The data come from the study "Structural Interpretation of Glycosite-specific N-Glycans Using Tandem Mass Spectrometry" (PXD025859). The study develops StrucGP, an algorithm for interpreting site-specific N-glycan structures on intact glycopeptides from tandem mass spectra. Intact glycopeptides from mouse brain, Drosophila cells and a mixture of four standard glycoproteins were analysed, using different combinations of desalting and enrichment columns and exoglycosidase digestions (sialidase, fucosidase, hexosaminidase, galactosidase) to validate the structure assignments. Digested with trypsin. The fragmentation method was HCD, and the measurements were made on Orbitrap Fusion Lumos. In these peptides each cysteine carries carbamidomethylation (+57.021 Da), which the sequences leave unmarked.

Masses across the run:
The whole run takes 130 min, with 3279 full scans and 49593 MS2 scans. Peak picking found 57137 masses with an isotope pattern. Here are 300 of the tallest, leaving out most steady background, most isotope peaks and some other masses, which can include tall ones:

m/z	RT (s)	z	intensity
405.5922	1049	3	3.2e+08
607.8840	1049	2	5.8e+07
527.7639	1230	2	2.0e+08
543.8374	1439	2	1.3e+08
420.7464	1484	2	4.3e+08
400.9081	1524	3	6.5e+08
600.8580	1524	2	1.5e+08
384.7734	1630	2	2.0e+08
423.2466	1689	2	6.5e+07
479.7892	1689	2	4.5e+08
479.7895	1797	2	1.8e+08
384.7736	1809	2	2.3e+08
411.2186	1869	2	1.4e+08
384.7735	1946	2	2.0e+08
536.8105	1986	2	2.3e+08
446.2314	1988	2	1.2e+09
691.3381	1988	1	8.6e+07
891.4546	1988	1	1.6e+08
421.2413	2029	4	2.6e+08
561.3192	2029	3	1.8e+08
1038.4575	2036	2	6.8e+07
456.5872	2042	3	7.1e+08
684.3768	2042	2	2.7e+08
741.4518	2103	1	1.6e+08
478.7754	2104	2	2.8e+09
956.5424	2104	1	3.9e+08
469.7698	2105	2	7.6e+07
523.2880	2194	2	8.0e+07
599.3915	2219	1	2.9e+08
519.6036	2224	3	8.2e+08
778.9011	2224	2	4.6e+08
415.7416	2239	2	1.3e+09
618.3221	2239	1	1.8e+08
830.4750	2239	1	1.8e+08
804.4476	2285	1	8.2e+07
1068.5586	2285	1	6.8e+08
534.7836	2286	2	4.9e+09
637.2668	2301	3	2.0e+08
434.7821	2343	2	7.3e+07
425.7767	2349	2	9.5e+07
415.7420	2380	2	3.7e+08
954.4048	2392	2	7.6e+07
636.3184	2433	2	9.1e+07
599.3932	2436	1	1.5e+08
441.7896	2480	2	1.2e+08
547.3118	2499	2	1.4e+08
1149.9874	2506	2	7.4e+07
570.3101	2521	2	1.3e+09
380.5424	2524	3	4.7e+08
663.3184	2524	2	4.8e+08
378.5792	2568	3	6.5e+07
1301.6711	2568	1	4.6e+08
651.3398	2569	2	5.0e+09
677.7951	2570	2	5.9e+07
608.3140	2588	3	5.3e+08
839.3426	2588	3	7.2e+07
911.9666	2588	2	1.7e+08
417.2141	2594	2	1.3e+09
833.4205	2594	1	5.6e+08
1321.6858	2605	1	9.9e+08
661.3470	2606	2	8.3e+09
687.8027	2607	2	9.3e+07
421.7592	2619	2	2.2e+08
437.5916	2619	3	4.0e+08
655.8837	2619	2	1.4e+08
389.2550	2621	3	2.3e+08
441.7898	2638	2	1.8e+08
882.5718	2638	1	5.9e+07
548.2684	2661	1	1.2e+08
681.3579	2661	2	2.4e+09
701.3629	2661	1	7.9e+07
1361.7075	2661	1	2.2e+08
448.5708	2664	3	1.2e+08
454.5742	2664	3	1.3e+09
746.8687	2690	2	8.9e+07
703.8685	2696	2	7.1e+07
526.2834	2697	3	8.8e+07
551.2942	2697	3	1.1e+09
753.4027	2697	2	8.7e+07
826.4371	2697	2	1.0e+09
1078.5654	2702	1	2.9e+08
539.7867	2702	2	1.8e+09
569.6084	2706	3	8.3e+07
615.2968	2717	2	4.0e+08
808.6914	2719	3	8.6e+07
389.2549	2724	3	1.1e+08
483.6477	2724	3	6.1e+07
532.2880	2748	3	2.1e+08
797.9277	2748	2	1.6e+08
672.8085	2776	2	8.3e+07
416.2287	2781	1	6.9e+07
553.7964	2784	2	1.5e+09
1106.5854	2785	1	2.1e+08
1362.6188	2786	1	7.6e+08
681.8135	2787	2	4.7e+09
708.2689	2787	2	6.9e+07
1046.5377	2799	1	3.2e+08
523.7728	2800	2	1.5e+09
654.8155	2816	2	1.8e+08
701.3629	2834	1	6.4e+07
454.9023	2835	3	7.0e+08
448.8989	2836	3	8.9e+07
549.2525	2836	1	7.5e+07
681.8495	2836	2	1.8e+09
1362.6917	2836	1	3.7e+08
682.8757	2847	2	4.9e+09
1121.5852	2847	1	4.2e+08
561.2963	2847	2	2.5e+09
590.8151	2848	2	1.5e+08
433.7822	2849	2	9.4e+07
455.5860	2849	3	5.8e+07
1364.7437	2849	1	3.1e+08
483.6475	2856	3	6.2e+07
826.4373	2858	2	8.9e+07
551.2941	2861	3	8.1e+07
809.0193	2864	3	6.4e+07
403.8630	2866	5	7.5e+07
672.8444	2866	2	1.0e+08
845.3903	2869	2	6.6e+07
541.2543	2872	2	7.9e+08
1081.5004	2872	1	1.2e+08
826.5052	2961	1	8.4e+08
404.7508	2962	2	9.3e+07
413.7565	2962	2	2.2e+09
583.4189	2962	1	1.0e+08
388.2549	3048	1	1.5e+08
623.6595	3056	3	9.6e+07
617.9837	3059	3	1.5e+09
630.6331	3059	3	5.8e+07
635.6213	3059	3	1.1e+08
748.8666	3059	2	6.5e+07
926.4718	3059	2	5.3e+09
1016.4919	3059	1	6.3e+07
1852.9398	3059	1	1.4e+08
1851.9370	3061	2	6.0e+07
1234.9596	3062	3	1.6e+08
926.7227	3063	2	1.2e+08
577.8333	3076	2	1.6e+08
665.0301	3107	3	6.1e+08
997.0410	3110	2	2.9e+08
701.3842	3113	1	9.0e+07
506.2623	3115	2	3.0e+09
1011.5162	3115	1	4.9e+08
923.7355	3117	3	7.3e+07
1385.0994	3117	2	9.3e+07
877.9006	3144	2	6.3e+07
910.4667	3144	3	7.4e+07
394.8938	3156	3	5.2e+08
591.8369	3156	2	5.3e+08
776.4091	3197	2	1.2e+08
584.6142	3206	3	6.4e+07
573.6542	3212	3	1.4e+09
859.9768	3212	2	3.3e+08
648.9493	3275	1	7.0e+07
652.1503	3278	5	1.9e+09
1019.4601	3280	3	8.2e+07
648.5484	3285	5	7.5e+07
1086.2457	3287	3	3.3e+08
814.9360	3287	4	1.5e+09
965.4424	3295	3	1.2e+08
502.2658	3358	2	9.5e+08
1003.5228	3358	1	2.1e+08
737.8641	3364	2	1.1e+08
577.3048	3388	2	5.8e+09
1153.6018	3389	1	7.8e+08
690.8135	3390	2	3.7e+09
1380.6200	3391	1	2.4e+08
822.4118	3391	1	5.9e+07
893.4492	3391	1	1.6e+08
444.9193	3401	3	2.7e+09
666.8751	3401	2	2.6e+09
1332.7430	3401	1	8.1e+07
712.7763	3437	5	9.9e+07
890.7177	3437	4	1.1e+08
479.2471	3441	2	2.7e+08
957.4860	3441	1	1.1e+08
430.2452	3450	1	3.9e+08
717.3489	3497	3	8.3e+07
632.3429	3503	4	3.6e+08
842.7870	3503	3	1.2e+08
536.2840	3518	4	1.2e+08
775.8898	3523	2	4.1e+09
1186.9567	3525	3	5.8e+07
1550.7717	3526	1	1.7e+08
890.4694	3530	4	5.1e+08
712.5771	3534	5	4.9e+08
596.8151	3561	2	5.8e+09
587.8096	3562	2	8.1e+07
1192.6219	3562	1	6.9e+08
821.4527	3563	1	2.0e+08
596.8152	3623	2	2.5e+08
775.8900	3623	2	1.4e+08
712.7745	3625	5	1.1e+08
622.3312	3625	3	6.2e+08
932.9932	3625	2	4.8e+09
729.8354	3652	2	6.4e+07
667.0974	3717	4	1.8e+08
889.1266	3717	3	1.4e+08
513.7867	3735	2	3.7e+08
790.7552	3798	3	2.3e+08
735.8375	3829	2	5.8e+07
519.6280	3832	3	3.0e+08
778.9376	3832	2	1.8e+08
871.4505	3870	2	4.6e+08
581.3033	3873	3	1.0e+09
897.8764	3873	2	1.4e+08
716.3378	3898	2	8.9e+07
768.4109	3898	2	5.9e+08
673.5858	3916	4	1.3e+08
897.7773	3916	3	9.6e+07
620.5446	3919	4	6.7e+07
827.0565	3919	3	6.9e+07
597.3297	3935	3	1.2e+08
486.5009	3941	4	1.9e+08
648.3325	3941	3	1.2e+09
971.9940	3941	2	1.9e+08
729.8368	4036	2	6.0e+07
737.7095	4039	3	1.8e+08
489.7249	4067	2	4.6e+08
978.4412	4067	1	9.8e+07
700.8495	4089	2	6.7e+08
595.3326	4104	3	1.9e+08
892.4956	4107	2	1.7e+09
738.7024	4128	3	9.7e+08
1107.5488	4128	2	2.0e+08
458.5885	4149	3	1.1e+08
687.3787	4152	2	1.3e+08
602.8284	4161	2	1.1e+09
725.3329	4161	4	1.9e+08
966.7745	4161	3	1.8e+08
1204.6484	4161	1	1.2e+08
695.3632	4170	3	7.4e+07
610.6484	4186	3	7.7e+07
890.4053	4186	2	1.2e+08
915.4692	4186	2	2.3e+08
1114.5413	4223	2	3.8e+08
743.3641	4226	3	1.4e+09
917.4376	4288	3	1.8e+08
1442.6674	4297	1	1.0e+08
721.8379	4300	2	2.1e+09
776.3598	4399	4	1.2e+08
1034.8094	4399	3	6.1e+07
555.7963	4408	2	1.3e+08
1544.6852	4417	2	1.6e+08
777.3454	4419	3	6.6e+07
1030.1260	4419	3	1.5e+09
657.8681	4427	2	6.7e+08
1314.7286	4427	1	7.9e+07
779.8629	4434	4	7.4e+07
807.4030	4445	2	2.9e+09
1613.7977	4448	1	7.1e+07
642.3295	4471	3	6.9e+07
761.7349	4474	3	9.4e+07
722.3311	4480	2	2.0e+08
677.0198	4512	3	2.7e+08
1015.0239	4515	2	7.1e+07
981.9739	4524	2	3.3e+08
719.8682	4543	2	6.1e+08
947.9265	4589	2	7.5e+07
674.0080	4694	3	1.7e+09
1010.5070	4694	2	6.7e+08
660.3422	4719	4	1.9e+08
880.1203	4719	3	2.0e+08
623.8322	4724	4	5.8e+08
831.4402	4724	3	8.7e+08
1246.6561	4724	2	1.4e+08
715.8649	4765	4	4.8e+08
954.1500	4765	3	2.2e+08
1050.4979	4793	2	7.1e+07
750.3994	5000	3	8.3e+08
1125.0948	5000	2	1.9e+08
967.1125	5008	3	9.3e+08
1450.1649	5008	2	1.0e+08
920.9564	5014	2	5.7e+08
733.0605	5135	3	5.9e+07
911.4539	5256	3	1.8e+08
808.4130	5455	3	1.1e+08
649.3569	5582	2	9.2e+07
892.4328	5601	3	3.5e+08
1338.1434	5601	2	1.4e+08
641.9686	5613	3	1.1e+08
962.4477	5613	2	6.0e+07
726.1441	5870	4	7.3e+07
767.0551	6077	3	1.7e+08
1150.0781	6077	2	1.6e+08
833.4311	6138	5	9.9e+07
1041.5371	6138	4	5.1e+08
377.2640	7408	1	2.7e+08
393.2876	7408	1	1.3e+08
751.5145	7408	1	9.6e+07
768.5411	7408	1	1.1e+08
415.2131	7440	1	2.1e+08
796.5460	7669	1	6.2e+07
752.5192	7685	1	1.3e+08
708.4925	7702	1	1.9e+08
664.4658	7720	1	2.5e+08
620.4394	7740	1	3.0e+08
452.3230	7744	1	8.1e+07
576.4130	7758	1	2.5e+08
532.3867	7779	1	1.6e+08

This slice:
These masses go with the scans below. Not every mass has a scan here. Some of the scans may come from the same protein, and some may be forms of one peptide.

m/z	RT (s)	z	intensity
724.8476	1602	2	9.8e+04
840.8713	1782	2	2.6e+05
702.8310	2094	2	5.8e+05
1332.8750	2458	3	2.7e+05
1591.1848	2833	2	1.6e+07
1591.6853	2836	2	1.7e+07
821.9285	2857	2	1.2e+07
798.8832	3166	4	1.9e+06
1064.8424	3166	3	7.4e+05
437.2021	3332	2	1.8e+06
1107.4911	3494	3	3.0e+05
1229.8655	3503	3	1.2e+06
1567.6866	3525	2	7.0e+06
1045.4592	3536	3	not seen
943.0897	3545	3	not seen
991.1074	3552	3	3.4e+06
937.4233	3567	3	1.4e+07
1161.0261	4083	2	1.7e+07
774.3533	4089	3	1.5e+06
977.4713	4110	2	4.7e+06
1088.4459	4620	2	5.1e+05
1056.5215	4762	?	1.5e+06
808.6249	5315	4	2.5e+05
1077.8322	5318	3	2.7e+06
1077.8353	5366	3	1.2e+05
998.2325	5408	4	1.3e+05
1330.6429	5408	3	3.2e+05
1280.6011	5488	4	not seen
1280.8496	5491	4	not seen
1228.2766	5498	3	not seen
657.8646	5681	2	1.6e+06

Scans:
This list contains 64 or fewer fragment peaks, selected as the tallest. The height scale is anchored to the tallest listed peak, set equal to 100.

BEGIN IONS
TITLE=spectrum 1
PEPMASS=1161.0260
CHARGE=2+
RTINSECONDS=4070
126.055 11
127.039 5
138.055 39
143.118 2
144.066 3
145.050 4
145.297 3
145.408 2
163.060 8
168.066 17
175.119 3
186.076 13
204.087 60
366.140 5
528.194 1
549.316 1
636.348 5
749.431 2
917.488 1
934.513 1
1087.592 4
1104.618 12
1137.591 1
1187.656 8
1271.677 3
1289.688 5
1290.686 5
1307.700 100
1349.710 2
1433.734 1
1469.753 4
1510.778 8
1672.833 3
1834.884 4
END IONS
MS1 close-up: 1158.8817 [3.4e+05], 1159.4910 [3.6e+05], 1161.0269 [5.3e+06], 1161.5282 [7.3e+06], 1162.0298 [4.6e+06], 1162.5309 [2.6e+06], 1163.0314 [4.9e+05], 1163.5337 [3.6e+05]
Assignment: GIAN(+1216.42)LSNFIR
Confidence in the match: 90%
Ions assigned:
  138.055 HexNAc fragment
  143.118 a2
  144.066 HexNAc fragment
  168.066 HexNAc-2H2O
  175.119 y1
  186.076 HexNAc-H2O
  204.087 HexNAc
  366.140 HexHexNAc
  528.194 Hex2HexNAc
  549.316 y4
  636.348 y5
  749.431 y6
  917.488 y8-NH3
  934.513 y8
  1104.618 Y0
  1307.700 Y1
  1510.778 Y2
  1672.833 Y3
  1834.884 Y4

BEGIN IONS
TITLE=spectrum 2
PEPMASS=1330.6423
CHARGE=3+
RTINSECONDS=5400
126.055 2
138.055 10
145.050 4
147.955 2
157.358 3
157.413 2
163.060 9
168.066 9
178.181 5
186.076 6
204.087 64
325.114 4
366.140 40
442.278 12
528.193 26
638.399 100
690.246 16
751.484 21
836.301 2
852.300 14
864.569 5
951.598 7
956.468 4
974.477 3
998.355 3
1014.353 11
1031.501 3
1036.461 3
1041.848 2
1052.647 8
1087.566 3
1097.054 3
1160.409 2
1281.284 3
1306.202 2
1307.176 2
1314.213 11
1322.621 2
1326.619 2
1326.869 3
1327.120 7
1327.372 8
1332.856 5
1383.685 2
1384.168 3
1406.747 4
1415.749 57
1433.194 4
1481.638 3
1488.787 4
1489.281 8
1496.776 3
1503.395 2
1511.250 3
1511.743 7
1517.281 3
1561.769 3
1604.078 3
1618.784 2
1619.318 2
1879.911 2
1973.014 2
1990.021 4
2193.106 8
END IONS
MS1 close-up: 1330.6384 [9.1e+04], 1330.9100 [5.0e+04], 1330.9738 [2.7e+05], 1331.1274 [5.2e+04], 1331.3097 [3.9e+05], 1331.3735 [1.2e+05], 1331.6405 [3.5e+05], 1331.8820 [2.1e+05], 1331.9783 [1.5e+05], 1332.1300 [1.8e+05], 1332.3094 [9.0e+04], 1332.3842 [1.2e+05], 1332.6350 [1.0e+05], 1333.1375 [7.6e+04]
Assignment: SVSVAAGDSTVLN(+1362.48)CTLTSLLPVGPIR
Confidence in the match: 90%
Ions assigned:
  138.055 HexNAc fragment
  168.066 HexNAc-2H2O
  186.076 HexNAc-H2O
  204.087 HexNAc
  366.140 HexHexNAc
  442.278 y4
  528.193 Hex2HexNAc
  638.399 y6
  751.484 y7
  864.569 y8
  951.598 y9
  956.468 b11-H2O
  974.477 b11
  1052.647 y10
  1087.566 b12
  1314.213 Y0++
  1415.749 Y1++
  1488.787 Y1+Fuc++
  1489.281 Y1+Fuc++ isotope
  1517.281 Y2++
  1990.021 b20

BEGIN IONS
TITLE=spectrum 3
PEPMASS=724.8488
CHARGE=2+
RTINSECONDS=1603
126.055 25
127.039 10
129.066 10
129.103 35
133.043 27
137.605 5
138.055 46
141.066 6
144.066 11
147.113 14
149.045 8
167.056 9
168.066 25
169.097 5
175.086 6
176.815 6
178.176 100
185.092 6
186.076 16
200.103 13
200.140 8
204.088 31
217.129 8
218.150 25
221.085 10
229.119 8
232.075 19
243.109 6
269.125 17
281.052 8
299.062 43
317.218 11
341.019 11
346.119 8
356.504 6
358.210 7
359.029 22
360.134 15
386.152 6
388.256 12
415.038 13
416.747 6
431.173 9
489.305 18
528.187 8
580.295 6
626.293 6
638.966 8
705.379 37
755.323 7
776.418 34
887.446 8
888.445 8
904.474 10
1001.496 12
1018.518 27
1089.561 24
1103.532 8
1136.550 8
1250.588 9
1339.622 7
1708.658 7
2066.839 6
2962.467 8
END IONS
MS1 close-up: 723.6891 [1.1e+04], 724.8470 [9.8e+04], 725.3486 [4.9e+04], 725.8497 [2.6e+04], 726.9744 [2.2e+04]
Assignment: AGACANQASETAVAK
Confidence in the match: 99%
Ions assigned:
  129.066 b2
  129.103 y1-H2O
  133.043 Imm-C(cam)
  147.113 y1
  200.103 b3
  200.140 y2-H2O
  218.150 y2
  317.218 y3
  346.119 int CAN
  360.134 b4
  388.256 y4
  431.173 b5
  489.305 y5
  528.187 b6-NH3
  705.379 y7
  776.418 y8
  887.446 y9-NH3
  888.445 y9-NH3 isotope
  904.474 y9
  1001.496 y10-NH3
  1018.518 y10
  1089.561 y11

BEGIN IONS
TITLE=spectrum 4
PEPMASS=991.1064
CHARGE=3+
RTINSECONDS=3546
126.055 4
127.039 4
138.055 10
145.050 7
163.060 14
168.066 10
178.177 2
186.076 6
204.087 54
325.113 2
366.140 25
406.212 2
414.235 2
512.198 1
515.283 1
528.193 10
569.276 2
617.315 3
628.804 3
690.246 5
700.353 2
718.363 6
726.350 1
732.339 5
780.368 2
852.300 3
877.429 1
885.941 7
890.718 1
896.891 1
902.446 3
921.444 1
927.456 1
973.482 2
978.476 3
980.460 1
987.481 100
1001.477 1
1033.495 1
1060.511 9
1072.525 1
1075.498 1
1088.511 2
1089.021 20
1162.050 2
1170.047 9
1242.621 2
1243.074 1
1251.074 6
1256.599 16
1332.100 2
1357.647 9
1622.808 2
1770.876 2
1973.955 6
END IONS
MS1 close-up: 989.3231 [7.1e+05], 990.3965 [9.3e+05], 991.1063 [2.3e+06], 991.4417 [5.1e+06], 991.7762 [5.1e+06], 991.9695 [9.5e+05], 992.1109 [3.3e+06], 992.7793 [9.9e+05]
Assignment: ISN(+1200.43)VTPADAGIYYCVK
Confidence in the match: 90%
Ions assigned:
  138.055 HexNAc fragment
  168.066 HexNAc-2H2O
  186.076 HexNAc-H2O
  204.087 HexNAc
  366.140 HexHexNAc
  406.212 y3
  414.235 b4
  512.198 HexHexNAcFuc
  515.283 b5
  528.193 Hex2HexNAc
  569.276 y4
  628.804 y11++
  726.350 Y2+++
  732.339 y5
  780.368 Y3+++
  885.941 Y0++
  902.446 y7
  973.482 y8
  987.481 Y1++
  1060.511 Y1+Fuc++
  1088.511 y9
  1089.021 Y2++
  1162.050 Y2+Fuc++
  1170.047 Y3++
  1251.074 Y4++
  1256.599 y11
  1332.100 Y5++
  1357.647 y12
  1770.876 Y0
  1973.955 Y1

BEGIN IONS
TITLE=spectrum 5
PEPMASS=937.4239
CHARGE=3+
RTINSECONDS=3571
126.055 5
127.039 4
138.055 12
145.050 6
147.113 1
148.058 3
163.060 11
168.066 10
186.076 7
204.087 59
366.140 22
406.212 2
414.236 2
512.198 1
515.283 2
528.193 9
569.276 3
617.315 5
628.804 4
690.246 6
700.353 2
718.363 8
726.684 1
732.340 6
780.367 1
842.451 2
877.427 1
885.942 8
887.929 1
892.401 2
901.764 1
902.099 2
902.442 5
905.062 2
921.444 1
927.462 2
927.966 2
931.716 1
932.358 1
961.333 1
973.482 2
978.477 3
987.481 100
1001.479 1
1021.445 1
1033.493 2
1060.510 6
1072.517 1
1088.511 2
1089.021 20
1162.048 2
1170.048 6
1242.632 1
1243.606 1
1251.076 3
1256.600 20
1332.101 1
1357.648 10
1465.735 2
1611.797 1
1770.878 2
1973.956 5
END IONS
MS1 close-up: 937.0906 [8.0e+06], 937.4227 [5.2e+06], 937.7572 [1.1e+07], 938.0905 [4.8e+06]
Assignment: ISN(+1038.38)VTPADAGIYYCVK at M+1
Confidence in the match: 90%
Ions assigned:
  138.055 HexNAc fragment
  147.113 y1
  168.066 HexNAc-2H2O
  186.076 HexNAc-H2O
  204.087 HexNAc
  366.140 HexHexNAc
  406.212 y3
  414.236 b4
  512.198 HexHexNAcFuc
  515.283 b5
  528.193 Hex2HexNAc
  569.276 y4
  628.804 y11++
  732.340 y5
  780.367 Y3+++
  885.942 Y0++
  902.442 y7
  973.482 y8
  987.481 Y1++
  1060.510 Y1+Fuc++
  1088.511 y9
  1089.021 Y2++
  1162.048 Y2+Fuc++
  1170.048 Y3++
  1251.076 Y4++
  1256.600 y11
  1332.101 Y5++
  1357.648 y12
  1770.878 Y0
  1973.956 Y1

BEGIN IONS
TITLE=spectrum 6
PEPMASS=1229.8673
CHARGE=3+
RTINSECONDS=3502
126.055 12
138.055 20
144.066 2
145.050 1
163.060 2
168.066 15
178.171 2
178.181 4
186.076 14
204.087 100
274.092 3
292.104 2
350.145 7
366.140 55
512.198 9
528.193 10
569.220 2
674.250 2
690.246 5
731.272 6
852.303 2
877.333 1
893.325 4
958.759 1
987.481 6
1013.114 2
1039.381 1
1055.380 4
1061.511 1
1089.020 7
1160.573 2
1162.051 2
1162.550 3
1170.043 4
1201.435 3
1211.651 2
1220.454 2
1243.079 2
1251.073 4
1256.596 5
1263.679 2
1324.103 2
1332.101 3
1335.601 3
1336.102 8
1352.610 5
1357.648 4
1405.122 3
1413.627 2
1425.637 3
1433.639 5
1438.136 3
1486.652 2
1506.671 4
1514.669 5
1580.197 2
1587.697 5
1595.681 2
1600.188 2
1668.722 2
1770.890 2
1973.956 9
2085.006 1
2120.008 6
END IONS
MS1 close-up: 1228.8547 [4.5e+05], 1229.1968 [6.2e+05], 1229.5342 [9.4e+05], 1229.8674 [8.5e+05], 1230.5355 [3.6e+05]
Assignment: unknown

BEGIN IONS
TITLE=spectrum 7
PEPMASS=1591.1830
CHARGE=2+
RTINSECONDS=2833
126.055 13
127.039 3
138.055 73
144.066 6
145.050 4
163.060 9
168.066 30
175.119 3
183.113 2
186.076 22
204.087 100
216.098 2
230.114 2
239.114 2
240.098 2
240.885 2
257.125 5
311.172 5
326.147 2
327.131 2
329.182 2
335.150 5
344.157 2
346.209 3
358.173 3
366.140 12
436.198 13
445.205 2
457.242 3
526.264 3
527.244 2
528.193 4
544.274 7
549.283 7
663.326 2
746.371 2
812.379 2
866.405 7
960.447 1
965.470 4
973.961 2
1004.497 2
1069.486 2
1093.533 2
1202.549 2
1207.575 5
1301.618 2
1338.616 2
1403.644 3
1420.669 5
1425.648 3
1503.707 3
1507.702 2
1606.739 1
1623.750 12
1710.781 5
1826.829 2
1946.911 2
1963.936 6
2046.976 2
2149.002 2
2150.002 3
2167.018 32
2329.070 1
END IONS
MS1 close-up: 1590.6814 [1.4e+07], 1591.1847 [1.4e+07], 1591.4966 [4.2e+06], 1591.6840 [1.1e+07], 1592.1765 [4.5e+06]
Assignment: VTQQSPTSMNQVN(+1216.42)LTCR at M+1
Confidence in the match: 90%
Ions assigned:
  138.055 HexNAc fragment
  144.066 HexNAc fragment
  168.066 HexNAc-2H2O
  175.119 y1
  183.113 b2-H2O
  186.076 HexNAc-H2O
  204.087 HexNAc
  216.098 int QS
  230.114 int TQ
  257.125 int QQ
  311.172 b3-H2O
  326.147 int QQS-H2O
  329.182 b3
  335.150 y2
  344.157 int QQS
  358.173 int TQQ
  366.140 HexHexNAc
  436.198 y3
  445.205 int TQQS
  457.242 b4
  526.264 b5-H2O
  527.244 b5-NH3
  528.193 Hex2HexNAc
  544.274 b5
  549.283 y4
  663.326 y5
  812.379 b8-NH3
  960.447 b9
  1004.497 y8
  1202.549 b11
  1301.618 b12
  1403.644 y12-NH3
  1420.669 y12
  1507.702 y13
  1963.936 Y0
  2167.018 Y1

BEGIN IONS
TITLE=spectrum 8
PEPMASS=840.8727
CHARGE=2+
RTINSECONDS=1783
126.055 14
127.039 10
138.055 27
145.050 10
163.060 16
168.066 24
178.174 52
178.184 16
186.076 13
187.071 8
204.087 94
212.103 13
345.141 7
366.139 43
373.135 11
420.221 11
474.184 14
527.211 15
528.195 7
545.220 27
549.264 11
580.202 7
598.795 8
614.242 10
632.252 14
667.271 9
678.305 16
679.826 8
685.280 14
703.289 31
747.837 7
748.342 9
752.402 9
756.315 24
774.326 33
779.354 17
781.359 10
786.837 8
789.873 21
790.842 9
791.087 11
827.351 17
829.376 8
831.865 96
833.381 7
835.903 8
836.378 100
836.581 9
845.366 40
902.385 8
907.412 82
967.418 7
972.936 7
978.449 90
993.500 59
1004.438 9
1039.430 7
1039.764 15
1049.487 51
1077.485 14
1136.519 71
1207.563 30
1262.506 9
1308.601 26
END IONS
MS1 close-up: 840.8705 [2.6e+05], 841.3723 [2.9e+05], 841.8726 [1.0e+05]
Assignment: GEGETASAAAGTEEGTSR
Confidence in the match: 99%
Ions assigned:
  187.071 b2
  345.141 a4
  373.135 b4
  420.221 y4
  474.184 b5
  527.211 b6-H2O
  545.220 b6
  549.264 y5
  614.242 b7-H2O
  632.252 b7
  678.305 y6
  685.280 b8-H2O
  703.289 b8
  747.837 y16++
  748.342 y16++ isotope
  756.315 b9-H2O
  774.326 b9
  779.354 y7
  827.351 b10-H2O
  831.865 precursor-H2O++
  836.378 y8
  845.366 b10
  902.385 b11
  907.412 y9
  978.449 y10
  1049.487 y11
  1136.519 y12
  1207.563 y13
  1308.601 y14

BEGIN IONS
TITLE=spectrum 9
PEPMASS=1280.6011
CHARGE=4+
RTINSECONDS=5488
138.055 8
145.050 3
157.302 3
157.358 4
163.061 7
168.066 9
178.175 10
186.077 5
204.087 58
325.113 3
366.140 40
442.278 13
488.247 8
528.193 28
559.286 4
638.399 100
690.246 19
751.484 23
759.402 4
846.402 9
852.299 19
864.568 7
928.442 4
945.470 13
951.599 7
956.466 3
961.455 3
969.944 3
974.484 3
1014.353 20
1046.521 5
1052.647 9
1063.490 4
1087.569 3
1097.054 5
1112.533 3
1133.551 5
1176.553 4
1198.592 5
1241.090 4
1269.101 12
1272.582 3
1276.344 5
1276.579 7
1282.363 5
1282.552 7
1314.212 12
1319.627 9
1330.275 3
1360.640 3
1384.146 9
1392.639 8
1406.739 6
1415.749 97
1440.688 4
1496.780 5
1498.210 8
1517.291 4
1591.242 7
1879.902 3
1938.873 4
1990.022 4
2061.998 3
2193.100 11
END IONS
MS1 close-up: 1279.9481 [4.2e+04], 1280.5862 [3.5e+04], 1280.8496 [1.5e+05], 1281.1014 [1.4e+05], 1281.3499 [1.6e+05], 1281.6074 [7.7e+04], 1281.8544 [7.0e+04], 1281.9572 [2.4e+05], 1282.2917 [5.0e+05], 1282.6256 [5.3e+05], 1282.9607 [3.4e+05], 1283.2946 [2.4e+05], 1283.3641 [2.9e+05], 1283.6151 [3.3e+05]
Assignment: SVSVAAGDSTVLNCTLTSLLPVGPIR plus an N-glycan near 2491 Da; its composition is open, taking the precursor as the M+1 isotope peak
Confidence in the match: 90%
Ions assigned:
  138.055 HexNAc fragment
  168.066 HexNAc-2H2O
  186.077 HexNAc-H2O
  204.087 HexNAc
  366.140 HexHexNAc
  442.278 y4
  528.193 Hex2HexNAc
  638.399 y6
  751.484 y7
  864.568 y8
  951.599 y9
  956.466 b11-H2O
  974.484 b11
  1052.647 y10
  1087.569 b12
  1314.212 Y0++
  1415.749 Y1++
  1517.291 Y2++
  1990.022 b20

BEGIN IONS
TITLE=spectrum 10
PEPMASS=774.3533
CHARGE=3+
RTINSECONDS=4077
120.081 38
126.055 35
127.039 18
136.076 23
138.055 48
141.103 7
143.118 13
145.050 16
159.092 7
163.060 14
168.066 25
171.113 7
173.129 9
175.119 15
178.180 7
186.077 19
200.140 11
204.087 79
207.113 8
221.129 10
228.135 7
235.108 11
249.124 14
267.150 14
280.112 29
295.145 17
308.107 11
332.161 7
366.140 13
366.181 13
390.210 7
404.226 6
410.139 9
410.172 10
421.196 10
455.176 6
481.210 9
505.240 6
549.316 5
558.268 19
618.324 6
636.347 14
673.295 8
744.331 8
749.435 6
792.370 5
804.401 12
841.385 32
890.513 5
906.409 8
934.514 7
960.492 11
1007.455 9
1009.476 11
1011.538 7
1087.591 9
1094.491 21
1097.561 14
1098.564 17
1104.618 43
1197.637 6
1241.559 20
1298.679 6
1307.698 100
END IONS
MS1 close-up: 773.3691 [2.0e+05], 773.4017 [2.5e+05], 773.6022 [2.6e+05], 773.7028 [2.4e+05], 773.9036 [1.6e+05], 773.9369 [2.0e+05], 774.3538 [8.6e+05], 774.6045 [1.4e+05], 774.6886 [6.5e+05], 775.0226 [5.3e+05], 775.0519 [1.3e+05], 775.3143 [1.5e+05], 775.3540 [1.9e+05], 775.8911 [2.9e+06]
Assignment: GIAN(+1216.42)LSNFIR
Confidence in the match: 90%
Ions assigned:
  120.081 Imm-F
  138.055 HexNAc fragment
  143.118 a2
  168.066 HexNAc-2H2O
  171.113 b2
  175.119 y1
  186.077 HexNAc-H2O
  200.140 int NL-CO
  204.087 HexNAc
  228.135 int NL
  366.140 HexHexNAc
  549.316 y4
  636.347 y5
  749.435 y6
  934.514 y8
  1104.618 Y0
  1307.698 Y1

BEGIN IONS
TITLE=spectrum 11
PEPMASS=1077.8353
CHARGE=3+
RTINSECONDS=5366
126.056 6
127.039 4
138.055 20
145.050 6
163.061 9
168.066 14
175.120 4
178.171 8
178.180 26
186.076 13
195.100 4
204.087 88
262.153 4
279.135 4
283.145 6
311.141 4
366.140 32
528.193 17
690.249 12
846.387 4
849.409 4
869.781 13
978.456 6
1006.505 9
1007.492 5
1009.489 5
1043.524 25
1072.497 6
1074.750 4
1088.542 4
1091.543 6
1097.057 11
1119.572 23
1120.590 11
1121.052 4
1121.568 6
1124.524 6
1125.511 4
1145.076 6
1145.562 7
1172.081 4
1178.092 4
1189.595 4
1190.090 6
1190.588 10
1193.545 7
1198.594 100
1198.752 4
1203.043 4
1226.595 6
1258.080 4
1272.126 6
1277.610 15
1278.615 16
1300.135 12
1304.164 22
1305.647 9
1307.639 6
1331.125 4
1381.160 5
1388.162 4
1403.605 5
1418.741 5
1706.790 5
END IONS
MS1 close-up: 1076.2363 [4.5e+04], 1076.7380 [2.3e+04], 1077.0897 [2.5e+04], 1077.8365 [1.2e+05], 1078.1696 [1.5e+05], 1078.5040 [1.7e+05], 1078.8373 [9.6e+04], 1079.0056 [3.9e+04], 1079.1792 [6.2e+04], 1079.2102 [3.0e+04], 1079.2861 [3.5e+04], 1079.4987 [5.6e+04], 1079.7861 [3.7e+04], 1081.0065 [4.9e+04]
Assignment: FYPEDLQLIWLENGNVSR, glycosylated (about 1038 Da of glycan, composition uncertain)
Confidence in the match: 90%
Ions assigned:
  138.055 HexNAc fragment
  168.066 HexNAc-2H2O
  175.120 y1
  186.076 HexNAc-H2O
  204.087 HexNAc
  262.153 y2
  283.145 a2
  311.141 b2
  366.140 HexHexNAc
  528.193 Hex2HexNAc
  1097.057 Y0++
  1119.572 b9
  1198.594 Y1++
  1300.135 Y2++
  1305.647 b10
  1381.160 Y3++
  1418.741 b11

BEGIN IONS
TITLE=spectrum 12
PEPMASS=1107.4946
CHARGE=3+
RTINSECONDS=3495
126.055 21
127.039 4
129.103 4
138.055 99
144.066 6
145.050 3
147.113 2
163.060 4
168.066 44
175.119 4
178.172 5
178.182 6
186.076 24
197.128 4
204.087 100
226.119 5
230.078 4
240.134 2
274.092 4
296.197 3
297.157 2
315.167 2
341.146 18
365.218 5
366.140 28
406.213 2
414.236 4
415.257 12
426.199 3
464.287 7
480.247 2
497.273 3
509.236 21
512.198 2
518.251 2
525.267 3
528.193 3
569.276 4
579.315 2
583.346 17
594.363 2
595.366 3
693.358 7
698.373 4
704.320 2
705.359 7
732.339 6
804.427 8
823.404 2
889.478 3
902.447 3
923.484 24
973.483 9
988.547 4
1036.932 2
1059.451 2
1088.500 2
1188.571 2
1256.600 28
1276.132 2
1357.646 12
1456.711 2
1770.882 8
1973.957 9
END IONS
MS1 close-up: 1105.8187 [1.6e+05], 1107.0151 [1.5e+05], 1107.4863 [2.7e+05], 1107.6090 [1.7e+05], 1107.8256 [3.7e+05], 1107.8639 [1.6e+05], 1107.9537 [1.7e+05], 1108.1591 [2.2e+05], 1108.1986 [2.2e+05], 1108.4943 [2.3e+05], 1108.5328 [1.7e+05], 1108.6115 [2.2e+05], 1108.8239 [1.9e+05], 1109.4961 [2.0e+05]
Assignment: ISNVTPADAGIYYCVK, glycosylated (about 1550 Da of glycan, composition uncertain)
Confidence in the match: 90%
Ions assigned:
  129.103 y1-H2O
  138.055 HexNAc fragment
  144.066 HexNAc fragment
  147.113 y1
  168.066 HexNAc-2H2O
  186.076 HexNAc-H2O
  204.087 HexNAc
  297.157 b3-H2O
  315.167 b3
  366.140 HexHexNAc
  406.213 y3
  414.236 b4
  497.273 b5-H2O
  512.198 HexHexNAcFuc
  525.267 int PADAGI
  528.193 Hex2HexNAc
  569.276 y4
  732.339 y5
  902.447 y7
  973.483 y8
  1088.500 y9
  1256.600 y11
  1357.646 y12
  1456.711 y13
  1770.882 Y0
  1973.957 Y1

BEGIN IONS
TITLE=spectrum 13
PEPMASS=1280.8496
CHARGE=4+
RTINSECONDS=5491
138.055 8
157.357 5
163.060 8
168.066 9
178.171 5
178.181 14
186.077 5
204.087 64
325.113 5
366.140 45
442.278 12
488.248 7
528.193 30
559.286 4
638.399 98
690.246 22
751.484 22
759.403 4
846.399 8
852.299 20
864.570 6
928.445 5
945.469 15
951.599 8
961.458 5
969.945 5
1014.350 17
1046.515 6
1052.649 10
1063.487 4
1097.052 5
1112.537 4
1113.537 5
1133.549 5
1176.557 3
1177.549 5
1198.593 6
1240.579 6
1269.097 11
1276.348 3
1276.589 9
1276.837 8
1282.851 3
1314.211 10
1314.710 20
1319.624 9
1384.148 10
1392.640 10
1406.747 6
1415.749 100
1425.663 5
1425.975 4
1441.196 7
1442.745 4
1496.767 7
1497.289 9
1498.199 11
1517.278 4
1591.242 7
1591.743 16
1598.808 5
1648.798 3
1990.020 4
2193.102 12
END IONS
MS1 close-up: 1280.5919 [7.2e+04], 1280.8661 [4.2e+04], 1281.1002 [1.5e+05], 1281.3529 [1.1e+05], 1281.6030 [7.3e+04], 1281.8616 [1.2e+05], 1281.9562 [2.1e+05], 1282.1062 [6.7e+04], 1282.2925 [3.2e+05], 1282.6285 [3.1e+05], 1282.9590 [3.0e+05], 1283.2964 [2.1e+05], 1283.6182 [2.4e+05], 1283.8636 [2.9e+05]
Assignment: SVSVAAGDSTVLNCTLTSLLPVGPIR with an N-glycan of about 2491 Da, composition not settled, taking the precursor as the M+2 isotope peak
Confidence in the match: 90%
Ions assigned:
  138.055 HexNAc fragment
  168.066 HexNAc-2H2O
  186.077 HexNAc-H2O
  204.087 HexNAc
  366.140 HexHexNAc
  442.278 y4
  528.193 Hex2HexNAc
  638.399 y6
  751.484 y7
  864.570 y8
  951.599 y9
  1052.649 y10
  1314.211 Y0++
  1314.710 Y0++ isotope
  1415.749 Y1++
  1517.278 Y2++
  1990.020 b20

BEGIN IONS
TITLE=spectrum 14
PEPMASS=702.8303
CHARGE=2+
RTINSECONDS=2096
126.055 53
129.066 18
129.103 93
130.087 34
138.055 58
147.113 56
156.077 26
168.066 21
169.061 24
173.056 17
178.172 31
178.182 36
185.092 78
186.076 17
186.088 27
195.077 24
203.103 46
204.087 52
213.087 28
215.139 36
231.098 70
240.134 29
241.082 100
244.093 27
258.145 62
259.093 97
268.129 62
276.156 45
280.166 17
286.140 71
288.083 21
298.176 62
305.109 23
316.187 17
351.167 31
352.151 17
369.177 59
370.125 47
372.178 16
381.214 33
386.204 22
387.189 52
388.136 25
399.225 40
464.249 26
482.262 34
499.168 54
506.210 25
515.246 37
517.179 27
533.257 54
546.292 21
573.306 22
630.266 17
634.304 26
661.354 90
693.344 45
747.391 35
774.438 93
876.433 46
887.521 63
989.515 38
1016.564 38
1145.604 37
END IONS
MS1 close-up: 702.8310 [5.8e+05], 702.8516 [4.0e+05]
Assignment: GDDQLELKDDEK
Confidence in the match: 99%
Ions assigned:
  129.103 y1-H2O
  130.087 y1-NH3
  147.113 y1
  173.056 b2
  258.145 y2-H2O
  276.156 y2
  288.083 b3
  506.210 y4
  634.304 y5
  747.391 y6
  876.433 y7
  989.515 y8
Probably co-isolated: EEEELLKEQEK (2+, m/z 702.35): b2 259.093, b3 388.136, b4 517.179, y4 533.257, b5 630.266, y5 661.354, y6 774.438, y7 887.521, y8 1016.564, y9 1145.604

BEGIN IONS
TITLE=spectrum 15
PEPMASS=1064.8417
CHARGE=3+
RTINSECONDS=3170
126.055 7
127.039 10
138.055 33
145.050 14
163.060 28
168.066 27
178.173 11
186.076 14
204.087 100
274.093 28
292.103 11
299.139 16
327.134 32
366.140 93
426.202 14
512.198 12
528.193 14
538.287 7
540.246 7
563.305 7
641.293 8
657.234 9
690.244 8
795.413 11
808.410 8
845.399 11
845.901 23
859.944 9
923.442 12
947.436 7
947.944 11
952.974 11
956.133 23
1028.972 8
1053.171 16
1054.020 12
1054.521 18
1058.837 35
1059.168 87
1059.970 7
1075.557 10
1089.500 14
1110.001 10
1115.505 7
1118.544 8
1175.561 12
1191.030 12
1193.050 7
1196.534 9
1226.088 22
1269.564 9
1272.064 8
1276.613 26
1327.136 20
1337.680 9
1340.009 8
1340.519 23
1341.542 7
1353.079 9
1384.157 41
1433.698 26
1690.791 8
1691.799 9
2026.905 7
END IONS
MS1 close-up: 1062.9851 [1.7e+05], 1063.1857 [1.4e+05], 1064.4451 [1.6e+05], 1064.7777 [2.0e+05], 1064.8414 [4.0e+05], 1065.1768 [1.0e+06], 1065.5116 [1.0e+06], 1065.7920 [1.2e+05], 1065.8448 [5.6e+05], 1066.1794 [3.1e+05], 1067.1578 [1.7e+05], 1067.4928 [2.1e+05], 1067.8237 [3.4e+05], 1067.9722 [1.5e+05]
Assignment: YYVNTTTNETTWERPSSSPGISASPGPHR
Confidence in the match: 95%
Ions assigned:
  299.139 a2
  327.134 b2
  426.202 b3
  538.287 y11++
  540.246 b4
  563.305 y5
  641.293 b5
  795.413 y16++
  808.410 y8
  952.974 y18++
  956.133 y27+++
  1054.020 y20++
  1054.521 y20++ isotope
  1058.837 precursor-H2O+++
  1059.168 precursor-NH3+++
  1075.557 y11
  1118.544 y21++
  1175.561 y22++
  1193.050 b21++
  1226.088 y23++
  1276.613 y24++
  1327.136 y25++
  1384.157 y26++

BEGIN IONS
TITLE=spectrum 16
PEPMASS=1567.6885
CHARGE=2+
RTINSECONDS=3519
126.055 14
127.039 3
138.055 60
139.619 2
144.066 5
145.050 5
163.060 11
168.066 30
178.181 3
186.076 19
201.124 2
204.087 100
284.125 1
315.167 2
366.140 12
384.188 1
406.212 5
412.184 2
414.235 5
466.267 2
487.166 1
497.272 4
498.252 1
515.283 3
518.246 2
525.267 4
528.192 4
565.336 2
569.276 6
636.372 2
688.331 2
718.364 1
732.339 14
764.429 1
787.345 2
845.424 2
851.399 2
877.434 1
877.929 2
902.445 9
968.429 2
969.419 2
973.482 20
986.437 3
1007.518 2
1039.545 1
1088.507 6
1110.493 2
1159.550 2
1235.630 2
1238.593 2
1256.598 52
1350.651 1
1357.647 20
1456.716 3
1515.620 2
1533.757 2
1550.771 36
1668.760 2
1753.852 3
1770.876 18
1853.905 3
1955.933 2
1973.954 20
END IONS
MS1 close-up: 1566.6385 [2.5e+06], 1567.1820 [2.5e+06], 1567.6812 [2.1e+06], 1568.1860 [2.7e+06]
Assignment: ISNVTPADAGIYYCVK with an N-glycan of about 1362 Da, composition not settled, taking the precursor as the M+1 isotope peak
Confidence in the match: 90%
Ions assigned:
  138.055 HexNAc fragment
  144.066 HexNAc fragment
  168.066 HexNAc-2H2O
  186.076 HexNAc-H2O
  201.124 b2
  204.087 HexNAc
  284.125 int PAD
  315.167 b3
  366.140 HexHexNAc
  406.212 y3
  412.184 int PADAG
  414.235 b4
  487.166 int YYC
  497.272 b5-H2O
  498.252 b5-NH3
  515.283 b5
  525.267 int PADAGI
  528.192 Hex2HexNAc
  569.276 y4
  732.339 y5
  845.424 y6
  902.445 y7
  973.482 y8
  1039.545 b11
  1088.507 y9
  1159.550 y10
  1238.593 y11-H2O
  1256.598 y11
  1357.647 y12
  1456.716 y13
  1770.876 Y0
  1973.954 Y1

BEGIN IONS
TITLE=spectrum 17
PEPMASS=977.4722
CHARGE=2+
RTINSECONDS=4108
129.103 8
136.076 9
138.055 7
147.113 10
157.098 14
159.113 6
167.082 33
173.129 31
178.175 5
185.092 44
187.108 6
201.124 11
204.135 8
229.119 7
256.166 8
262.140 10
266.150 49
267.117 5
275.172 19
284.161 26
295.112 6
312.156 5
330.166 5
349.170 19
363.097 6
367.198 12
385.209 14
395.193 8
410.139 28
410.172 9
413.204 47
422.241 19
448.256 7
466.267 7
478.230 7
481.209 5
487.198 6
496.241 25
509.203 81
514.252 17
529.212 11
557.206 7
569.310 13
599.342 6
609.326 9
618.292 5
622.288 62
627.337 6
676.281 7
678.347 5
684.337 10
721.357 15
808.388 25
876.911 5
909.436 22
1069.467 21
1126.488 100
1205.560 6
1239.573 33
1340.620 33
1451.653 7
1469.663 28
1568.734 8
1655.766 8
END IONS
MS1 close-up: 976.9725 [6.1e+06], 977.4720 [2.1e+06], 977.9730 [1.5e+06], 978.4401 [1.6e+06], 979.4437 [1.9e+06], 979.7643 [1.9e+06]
Assignment: unknown
Several fragments fit a peptide of similar m/z: SLPSVETLGCTSVICSDK (2+, m/z 976.97): y1 147.113, b2 201.124, y2 262.140, y3 349.170, b4 385.209, y4 509.203, y5 622.288, y6 721.357, y7 808.388, y8 909.436, y9 1069.467, y10 1126.488, y11 1239.573, y12 1340.620, y13 1469.663, y14 1568.734, y15 1655.766

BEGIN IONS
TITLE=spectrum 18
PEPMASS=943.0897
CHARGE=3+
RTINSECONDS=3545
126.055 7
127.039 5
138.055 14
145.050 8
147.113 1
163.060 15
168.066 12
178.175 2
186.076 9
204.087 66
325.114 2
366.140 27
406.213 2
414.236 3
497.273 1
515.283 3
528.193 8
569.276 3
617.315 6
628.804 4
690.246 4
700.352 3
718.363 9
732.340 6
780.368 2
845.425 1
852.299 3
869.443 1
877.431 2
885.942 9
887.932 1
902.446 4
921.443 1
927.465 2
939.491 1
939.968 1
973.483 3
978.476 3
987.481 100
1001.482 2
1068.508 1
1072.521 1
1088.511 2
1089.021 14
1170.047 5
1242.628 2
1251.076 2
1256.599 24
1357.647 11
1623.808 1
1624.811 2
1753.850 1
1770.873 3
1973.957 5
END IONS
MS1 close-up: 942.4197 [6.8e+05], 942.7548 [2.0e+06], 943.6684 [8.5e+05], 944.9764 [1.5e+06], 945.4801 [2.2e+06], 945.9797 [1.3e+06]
Assignment: ISN(+1054.37)VTPADAGIYYCVK at M+2
Confidence in the match: 90%
Ions assigned:
  138.055 HexNAc fragment
  147.113 y1
  168.066 HexNAc-2H2O
  186.076 HexNAc-H2O
  204.087 HexNAc
  366.140 HexHexNAc
  406.213 y3
  414.236 b4
  497.273 b5-H2O
  515.283 b5
  528.193 Hex2HexNAc
  569.276 y4
  628.804 y11++
  732.340 y5
  780.368 Y3+++
  845.425 y6
  869.443 b9
  885.942 Y0++
  902.446 y7
  973.483 y8
  987.481 Y1++
  1088.511 y9
  1089.021 Y2++
  1170.047 Y3++
  1251.076 Y4++
  1256.599 y11
  1357.647 y12
  1770.873 Y0
  1973.957 Y1

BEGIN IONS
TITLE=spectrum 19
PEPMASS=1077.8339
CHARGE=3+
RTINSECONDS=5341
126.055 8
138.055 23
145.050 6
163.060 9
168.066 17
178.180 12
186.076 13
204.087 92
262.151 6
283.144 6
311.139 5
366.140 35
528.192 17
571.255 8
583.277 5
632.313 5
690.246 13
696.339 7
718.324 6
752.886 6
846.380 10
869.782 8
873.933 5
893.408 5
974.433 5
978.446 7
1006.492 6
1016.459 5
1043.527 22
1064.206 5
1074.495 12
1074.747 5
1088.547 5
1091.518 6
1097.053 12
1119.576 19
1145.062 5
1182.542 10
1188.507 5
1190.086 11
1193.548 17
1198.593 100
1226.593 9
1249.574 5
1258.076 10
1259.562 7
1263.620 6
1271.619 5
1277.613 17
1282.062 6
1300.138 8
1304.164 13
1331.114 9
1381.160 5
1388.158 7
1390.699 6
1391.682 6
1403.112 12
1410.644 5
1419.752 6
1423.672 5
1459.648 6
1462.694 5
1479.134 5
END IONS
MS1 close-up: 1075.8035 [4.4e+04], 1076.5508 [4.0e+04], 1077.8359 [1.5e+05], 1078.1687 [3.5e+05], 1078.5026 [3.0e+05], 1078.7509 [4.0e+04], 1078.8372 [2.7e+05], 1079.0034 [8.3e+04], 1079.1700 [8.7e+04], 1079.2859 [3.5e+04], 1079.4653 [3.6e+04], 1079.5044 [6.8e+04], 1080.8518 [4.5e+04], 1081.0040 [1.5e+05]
Assignment: FYPEDLQLIWLENGN(+1038.38)VSR
Confidence in the match: 90%
Ions assigned:
  138.055 HexNAc fragment
  168.066 HexNAc-2H2O
  186.076 HexNAc-H2O
  204.087 HexNAc
  262.151 y2
  283.144 a2
  311.139 b2
  366.140 HexHexNAc
  528.192 Hex2HexNAc
  583.277 int PEDLQ
  893.408 b7
  1006.492 b8
  1097.053 Y0++
  1119.576 b9
  1198.593 Y1++
  1271.619 Y1+Fuc++
  1300.138 Y2++
  1381.160 Y3++

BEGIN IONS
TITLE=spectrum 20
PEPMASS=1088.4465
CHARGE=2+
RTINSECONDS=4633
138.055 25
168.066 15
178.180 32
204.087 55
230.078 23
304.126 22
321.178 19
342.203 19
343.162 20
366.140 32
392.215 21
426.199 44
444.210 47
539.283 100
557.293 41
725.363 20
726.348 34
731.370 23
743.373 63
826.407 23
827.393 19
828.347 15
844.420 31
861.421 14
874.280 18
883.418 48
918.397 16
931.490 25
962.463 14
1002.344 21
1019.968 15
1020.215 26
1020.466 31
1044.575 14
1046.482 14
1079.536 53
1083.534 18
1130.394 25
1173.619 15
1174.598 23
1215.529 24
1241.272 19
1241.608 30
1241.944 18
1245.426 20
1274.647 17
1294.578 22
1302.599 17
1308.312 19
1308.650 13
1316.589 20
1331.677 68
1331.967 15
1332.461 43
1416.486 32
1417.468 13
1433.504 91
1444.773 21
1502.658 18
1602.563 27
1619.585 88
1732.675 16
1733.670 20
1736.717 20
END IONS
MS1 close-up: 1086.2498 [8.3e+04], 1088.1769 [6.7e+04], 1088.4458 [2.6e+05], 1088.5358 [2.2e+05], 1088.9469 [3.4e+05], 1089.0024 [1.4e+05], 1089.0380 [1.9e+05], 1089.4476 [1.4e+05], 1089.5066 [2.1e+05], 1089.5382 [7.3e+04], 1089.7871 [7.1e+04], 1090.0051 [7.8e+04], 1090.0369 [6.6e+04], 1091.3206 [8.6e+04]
Assignment: DNLTLWTSDQQD(-18.01)DDGGEGNN
Confidence in the match: 25%
Competing matches: DNLTLWTSDQQDDD(-18.01)GGEGNN, probability 25%; DNLTLWTSDQQDD(-18.01)DGGEGNN, probability 25%; DNLTLWTSDQQDDDGGE(-18.01)GNN, probability 5%
Ions assigned for the first candidate:
  230.078 b2
  304.126 y3
  343.162 b3
  426.199 b4-H2O
  444.210 b4
  539.283 b5-H2O
  557.293 b5
  725.363 b6-H2O
  726.348 b6-NH3
  743.373 b6
  826.407 b7-H2O
  827.393 b7-NH3
  844.420 b7
  874.280 y9
  1002.344 y10
  1046.482 b9
  1130.394 y11
  1245.426 y12
  1302.599 b11
  1332.461 y13
  1416.486 y14-NH3
  1433.504 y14
  1602.563 y15-NH3
  1619.585 y15
  1732.675 y16
  1733.670 y16 isotope

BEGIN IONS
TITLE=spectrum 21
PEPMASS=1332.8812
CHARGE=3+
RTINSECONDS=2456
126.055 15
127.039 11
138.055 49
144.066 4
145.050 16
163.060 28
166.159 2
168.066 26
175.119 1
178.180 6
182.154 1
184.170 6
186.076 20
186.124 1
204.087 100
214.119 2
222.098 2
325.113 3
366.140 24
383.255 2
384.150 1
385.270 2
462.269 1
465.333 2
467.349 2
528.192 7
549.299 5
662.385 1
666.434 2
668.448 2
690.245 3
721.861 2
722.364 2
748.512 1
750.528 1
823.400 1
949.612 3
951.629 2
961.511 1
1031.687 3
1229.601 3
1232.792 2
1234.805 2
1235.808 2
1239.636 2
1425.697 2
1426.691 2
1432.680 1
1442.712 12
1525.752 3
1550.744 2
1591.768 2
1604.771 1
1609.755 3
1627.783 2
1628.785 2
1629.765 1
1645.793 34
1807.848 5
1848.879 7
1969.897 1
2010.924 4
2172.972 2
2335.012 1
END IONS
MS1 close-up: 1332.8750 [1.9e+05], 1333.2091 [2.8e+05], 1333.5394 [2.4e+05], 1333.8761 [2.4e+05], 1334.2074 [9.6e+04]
Assignment: NVSYNISSTVR carrying about 2757 Da of N-glycan of unsettled composition
Confidence in the match: 90%
Ions assigned:
  138.055 HexNAc fragment
  144.066 HexNAc fragment
  168.066 HexNAc-2H2O
  175.119 y1
  186.076 HexNAc-H2O
  186.124 a2
  204.087 HexNAc
  214.119 b2
  366.140 HexHexNAc
  462.269 y4
  528.192 Hex2HexNAc
  549.299 y5
  662.385 y6
  721.861 Y1++
  722.364 Y1++ isotope
  823.400 Y2++
  1239.636 Y0
  1442.712 Y1
  1645.793 Y2
  1807.848 Y3
  1969.897 Y4

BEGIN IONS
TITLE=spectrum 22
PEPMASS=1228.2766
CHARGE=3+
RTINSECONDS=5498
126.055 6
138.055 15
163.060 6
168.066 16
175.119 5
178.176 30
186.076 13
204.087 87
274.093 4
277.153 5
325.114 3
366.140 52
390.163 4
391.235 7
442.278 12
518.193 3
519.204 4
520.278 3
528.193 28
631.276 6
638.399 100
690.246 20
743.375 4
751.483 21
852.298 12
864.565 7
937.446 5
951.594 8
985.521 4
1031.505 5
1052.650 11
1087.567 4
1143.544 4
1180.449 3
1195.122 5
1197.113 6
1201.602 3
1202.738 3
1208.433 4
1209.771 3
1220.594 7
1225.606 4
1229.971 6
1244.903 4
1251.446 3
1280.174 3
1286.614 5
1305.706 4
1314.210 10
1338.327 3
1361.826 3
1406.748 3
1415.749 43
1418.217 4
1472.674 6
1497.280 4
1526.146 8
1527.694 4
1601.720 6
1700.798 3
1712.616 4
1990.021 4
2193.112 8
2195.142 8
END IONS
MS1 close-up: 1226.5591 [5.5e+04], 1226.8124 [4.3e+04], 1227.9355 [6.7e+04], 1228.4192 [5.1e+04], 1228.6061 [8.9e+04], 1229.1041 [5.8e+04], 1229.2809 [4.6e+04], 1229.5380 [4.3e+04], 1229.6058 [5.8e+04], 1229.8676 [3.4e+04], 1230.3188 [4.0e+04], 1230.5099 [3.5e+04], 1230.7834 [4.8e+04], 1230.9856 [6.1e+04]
Assignment: SVSVAAGDSTVLNCTLTSLLPVGPIR, glycosylated (about 1054 Da of glycan, composition uncertain), taking the precursor as the M+1 isotope peak
Confidence in the match: 90%
Ions assigned:
  138.055 HexNAc fragment
  168.066 HexNAc-2H2O
  175.119 y1
  186.076 HexNAc-H2O
  204.087 HexNAc
  366.140 HexHexNAc
  442.278 y4
  528.193 Hex2HexNAc
  638.399 y6
  751.483 y7
  864.565 y8
  951.594 y9
  1052.650 y10
  1087.567 b12
  1201.602 b13
  1314.210 Y0++
  1415.749 Y1++
  1990.021 b20

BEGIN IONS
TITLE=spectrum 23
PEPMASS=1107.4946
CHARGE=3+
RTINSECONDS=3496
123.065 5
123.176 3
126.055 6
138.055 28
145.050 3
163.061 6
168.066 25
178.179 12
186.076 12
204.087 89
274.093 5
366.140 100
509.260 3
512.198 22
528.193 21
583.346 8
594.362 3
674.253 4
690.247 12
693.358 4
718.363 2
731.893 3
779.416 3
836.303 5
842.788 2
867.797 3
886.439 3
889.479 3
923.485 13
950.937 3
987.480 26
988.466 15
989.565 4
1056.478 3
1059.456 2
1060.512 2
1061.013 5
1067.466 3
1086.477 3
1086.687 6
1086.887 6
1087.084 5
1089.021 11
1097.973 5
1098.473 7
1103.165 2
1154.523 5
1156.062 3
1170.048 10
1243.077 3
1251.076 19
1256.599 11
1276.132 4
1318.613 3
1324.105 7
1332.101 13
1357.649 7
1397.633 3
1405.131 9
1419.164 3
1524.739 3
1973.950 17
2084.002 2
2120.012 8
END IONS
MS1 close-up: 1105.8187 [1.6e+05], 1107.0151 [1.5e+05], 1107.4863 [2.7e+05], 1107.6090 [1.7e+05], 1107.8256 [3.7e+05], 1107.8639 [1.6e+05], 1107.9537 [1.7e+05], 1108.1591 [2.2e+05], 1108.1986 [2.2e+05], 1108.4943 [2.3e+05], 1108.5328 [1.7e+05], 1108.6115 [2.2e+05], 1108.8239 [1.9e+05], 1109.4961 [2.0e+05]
Assignment: unidentified

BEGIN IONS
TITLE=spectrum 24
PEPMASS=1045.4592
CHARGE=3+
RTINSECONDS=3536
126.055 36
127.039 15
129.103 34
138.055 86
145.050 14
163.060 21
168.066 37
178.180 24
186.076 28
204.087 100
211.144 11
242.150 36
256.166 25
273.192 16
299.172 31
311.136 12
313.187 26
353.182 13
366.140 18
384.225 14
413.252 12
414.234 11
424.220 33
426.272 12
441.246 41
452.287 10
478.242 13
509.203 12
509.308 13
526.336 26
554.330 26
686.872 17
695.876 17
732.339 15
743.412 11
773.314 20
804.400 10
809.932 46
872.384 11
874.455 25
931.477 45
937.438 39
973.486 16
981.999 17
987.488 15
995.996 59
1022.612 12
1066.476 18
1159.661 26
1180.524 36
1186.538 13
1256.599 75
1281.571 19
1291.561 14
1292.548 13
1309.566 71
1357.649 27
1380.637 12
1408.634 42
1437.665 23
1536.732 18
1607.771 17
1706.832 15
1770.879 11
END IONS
Assignment: ISNVTPADAGIYYCVK plus an N-glycan near 1362 Da; its composition is open, taking the precursor as the M+1 isotope peak
Confidence in the match: 90%
Ions assigned:
  129.103 y1-H2O
  138.055 HexNAc fragment
  168.066 HexNAc-2H2O
  186.076 HexNAc-H2O
  204.087 HexNAc
  242.150 int AGI
  366.140 HexHexNAc
  414.234 b4
  732.339 y5
  973.486 y8
  987.488 Y1++
  1256.599 y11
  1357.649 y12
  1770.879 Y0

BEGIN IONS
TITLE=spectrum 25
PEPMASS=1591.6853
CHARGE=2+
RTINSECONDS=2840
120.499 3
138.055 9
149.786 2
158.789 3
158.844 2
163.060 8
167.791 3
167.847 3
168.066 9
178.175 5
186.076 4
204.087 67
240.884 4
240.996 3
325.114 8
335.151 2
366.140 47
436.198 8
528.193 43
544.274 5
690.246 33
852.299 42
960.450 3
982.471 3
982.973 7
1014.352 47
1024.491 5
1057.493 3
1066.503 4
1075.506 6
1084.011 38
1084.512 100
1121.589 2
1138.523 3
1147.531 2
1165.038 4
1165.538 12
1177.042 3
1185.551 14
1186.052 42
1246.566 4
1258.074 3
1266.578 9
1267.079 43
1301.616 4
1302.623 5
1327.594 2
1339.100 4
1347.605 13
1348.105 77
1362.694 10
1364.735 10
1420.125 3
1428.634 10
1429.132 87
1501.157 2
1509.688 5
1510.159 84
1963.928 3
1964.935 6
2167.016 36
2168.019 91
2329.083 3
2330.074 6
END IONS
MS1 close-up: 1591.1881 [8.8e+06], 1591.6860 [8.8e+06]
Assignment: VTQQSPTSMNQVN(+1216.42)LTCR at M+2
Confidence in the match: 90%
Ions assigned:
  138.055 HexNAc fragment
  168.066 HexNAc-2H2O
  186.076 HexNAc-H2O
  204.087 HexNAc
  335.151 y2
  366.140 HexHexNAc
  436.198 y3
  528.193 Hex2HexNAc
  544.274 b5
  960.450 b9
  982.471 Y0++
  982.973 Y0++ isotope
  1084.011 Y1++
  1084.512 Y1++ isotope
  1185.551 Y2++
  1186.052 Y2++ isotope
  1266.578 Y3++
  1267.079 Y3++ isotope
  1301.616 b12
  1302.623 b12 isotope
  1347.605 Y4++
  1348.105 Y4++ isotope
  1428.634 Y5++
  1429.132 Y5++ isotope
  1963.928 Y0
  1964.935 Y0 isotope
  2167.016 Y1
  2168.019 Y1 isotope

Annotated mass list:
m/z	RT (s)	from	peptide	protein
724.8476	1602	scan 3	AGACANQASETAVAK	Acly
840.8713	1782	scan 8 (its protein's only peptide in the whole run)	GEGETASAAAGTEEGTSR	Ogfod1 (rests on one peptide)
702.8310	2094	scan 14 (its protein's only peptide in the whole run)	GDDQLELKDDEK	Hnrnpc (rests on one peptide)
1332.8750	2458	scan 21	NVSYNISSTVR with an N-glycan of about 2757 Da, composition not settled	Sirpa
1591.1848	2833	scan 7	VTQQSPTSMNQVN(+1216.42)LTCR at M+1	Sirpa
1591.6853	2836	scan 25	VTQQSPTSMNQVN(+1216.42)LTCR at M+2	Sirpa
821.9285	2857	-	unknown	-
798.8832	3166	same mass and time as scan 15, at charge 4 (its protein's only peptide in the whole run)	YYVNTTTNETTWERPSSSPGISASPGPHR	Gas7 (rests on one peptide)
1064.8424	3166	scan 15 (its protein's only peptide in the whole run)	YYVNTTTNETTWERPSSSPGISASPGPHR	Gas7 (rests on one peptide)
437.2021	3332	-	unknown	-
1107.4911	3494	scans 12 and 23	ISNVTPADAGIYYCVK with an N-glycan of about 1550 Da, composition not settled	Sirpa
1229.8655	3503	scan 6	unknown	-
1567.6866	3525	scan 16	ISNVTPADAGIYYCVK, glycosylated (about 1362 Da of glycan, composition uncertain), taking the precursor as the M+1 isotope peak	Sirpa
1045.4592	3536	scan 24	ISNVTPADAGIYYCVK plus an N-glycan near 1362 Da; its composition is open, taking the precursor as the M+1 isotope peak	Sirpa
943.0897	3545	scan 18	ISN(+1054.37)VTPADAGIYYCVK at M+2	Sirpa
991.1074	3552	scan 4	ISN(+1200.43)VTPADAGIYYCVK	Sirpa
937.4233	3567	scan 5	ISN(+1038.38)VTPADAGIYYCVK at M+1	Sirpa
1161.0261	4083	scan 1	GIAN(+1216.42)LSNFIR	Sirpa
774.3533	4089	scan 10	GIAN(+1216.42)LSNFIR	Sirpa
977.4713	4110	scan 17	unknown	-
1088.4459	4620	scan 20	DNLTLWTSDQQD(-18.01)DDGGEGNN (site uncertain)	Ywhag
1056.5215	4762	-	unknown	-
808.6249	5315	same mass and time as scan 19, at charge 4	FYPEDLQLIWLENGN(+1038.38)VSR	Sirpa
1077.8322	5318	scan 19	FYPEDLQLIWLENGN(+1038.38)VSR	Sirpa
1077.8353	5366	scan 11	FYPEDLQLIWLENGNVSR carrying about 1038 Da of N-glycan of unsettled composition	Sirpa
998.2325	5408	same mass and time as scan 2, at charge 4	SVSVAAGDSTVLN(+1362.48)CTLTSLLPVGPIR	Sirpa
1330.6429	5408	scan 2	SVSVAAGDSTVLN(+1362.48)CTLTSLLPVGPIR	Sirpa
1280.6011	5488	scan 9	SVSVAAGDSTVLNCTLTSLLPVGPIR plus an N-glycan near 2491 Da; its composition is open, taking the precursor as the M+1 isotope peak	Sirpa
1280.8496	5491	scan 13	SVSVAAGDSTVLNCTLTSLLPVGPIR plus an N-glycan near 2491 Da; its composition is open, taking the precursor as the M+2 isotope peak	Sirpa
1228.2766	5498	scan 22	SVSVAAGDSTVLNCTLTSLLPVGPIR plus an N-glycan near 1054 Da; its composition is open, taking the precursor as the M+1 isotope peak	Sirpa
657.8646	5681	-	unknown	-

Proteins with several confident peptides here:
- Scans 1, 2, 4, 5, 7, 9, 10, 11, 12, 13, 16, 18, 19, 21, 22, 24 and 25: 6 peptides of Tyrosine-protein phosphatase non-receptor type substrate 1 (Sirpa, P97797). These scans cover residues 42-67, 108-123, 205-215, 243-252, 259-275 and 279-296 of its 513 residues.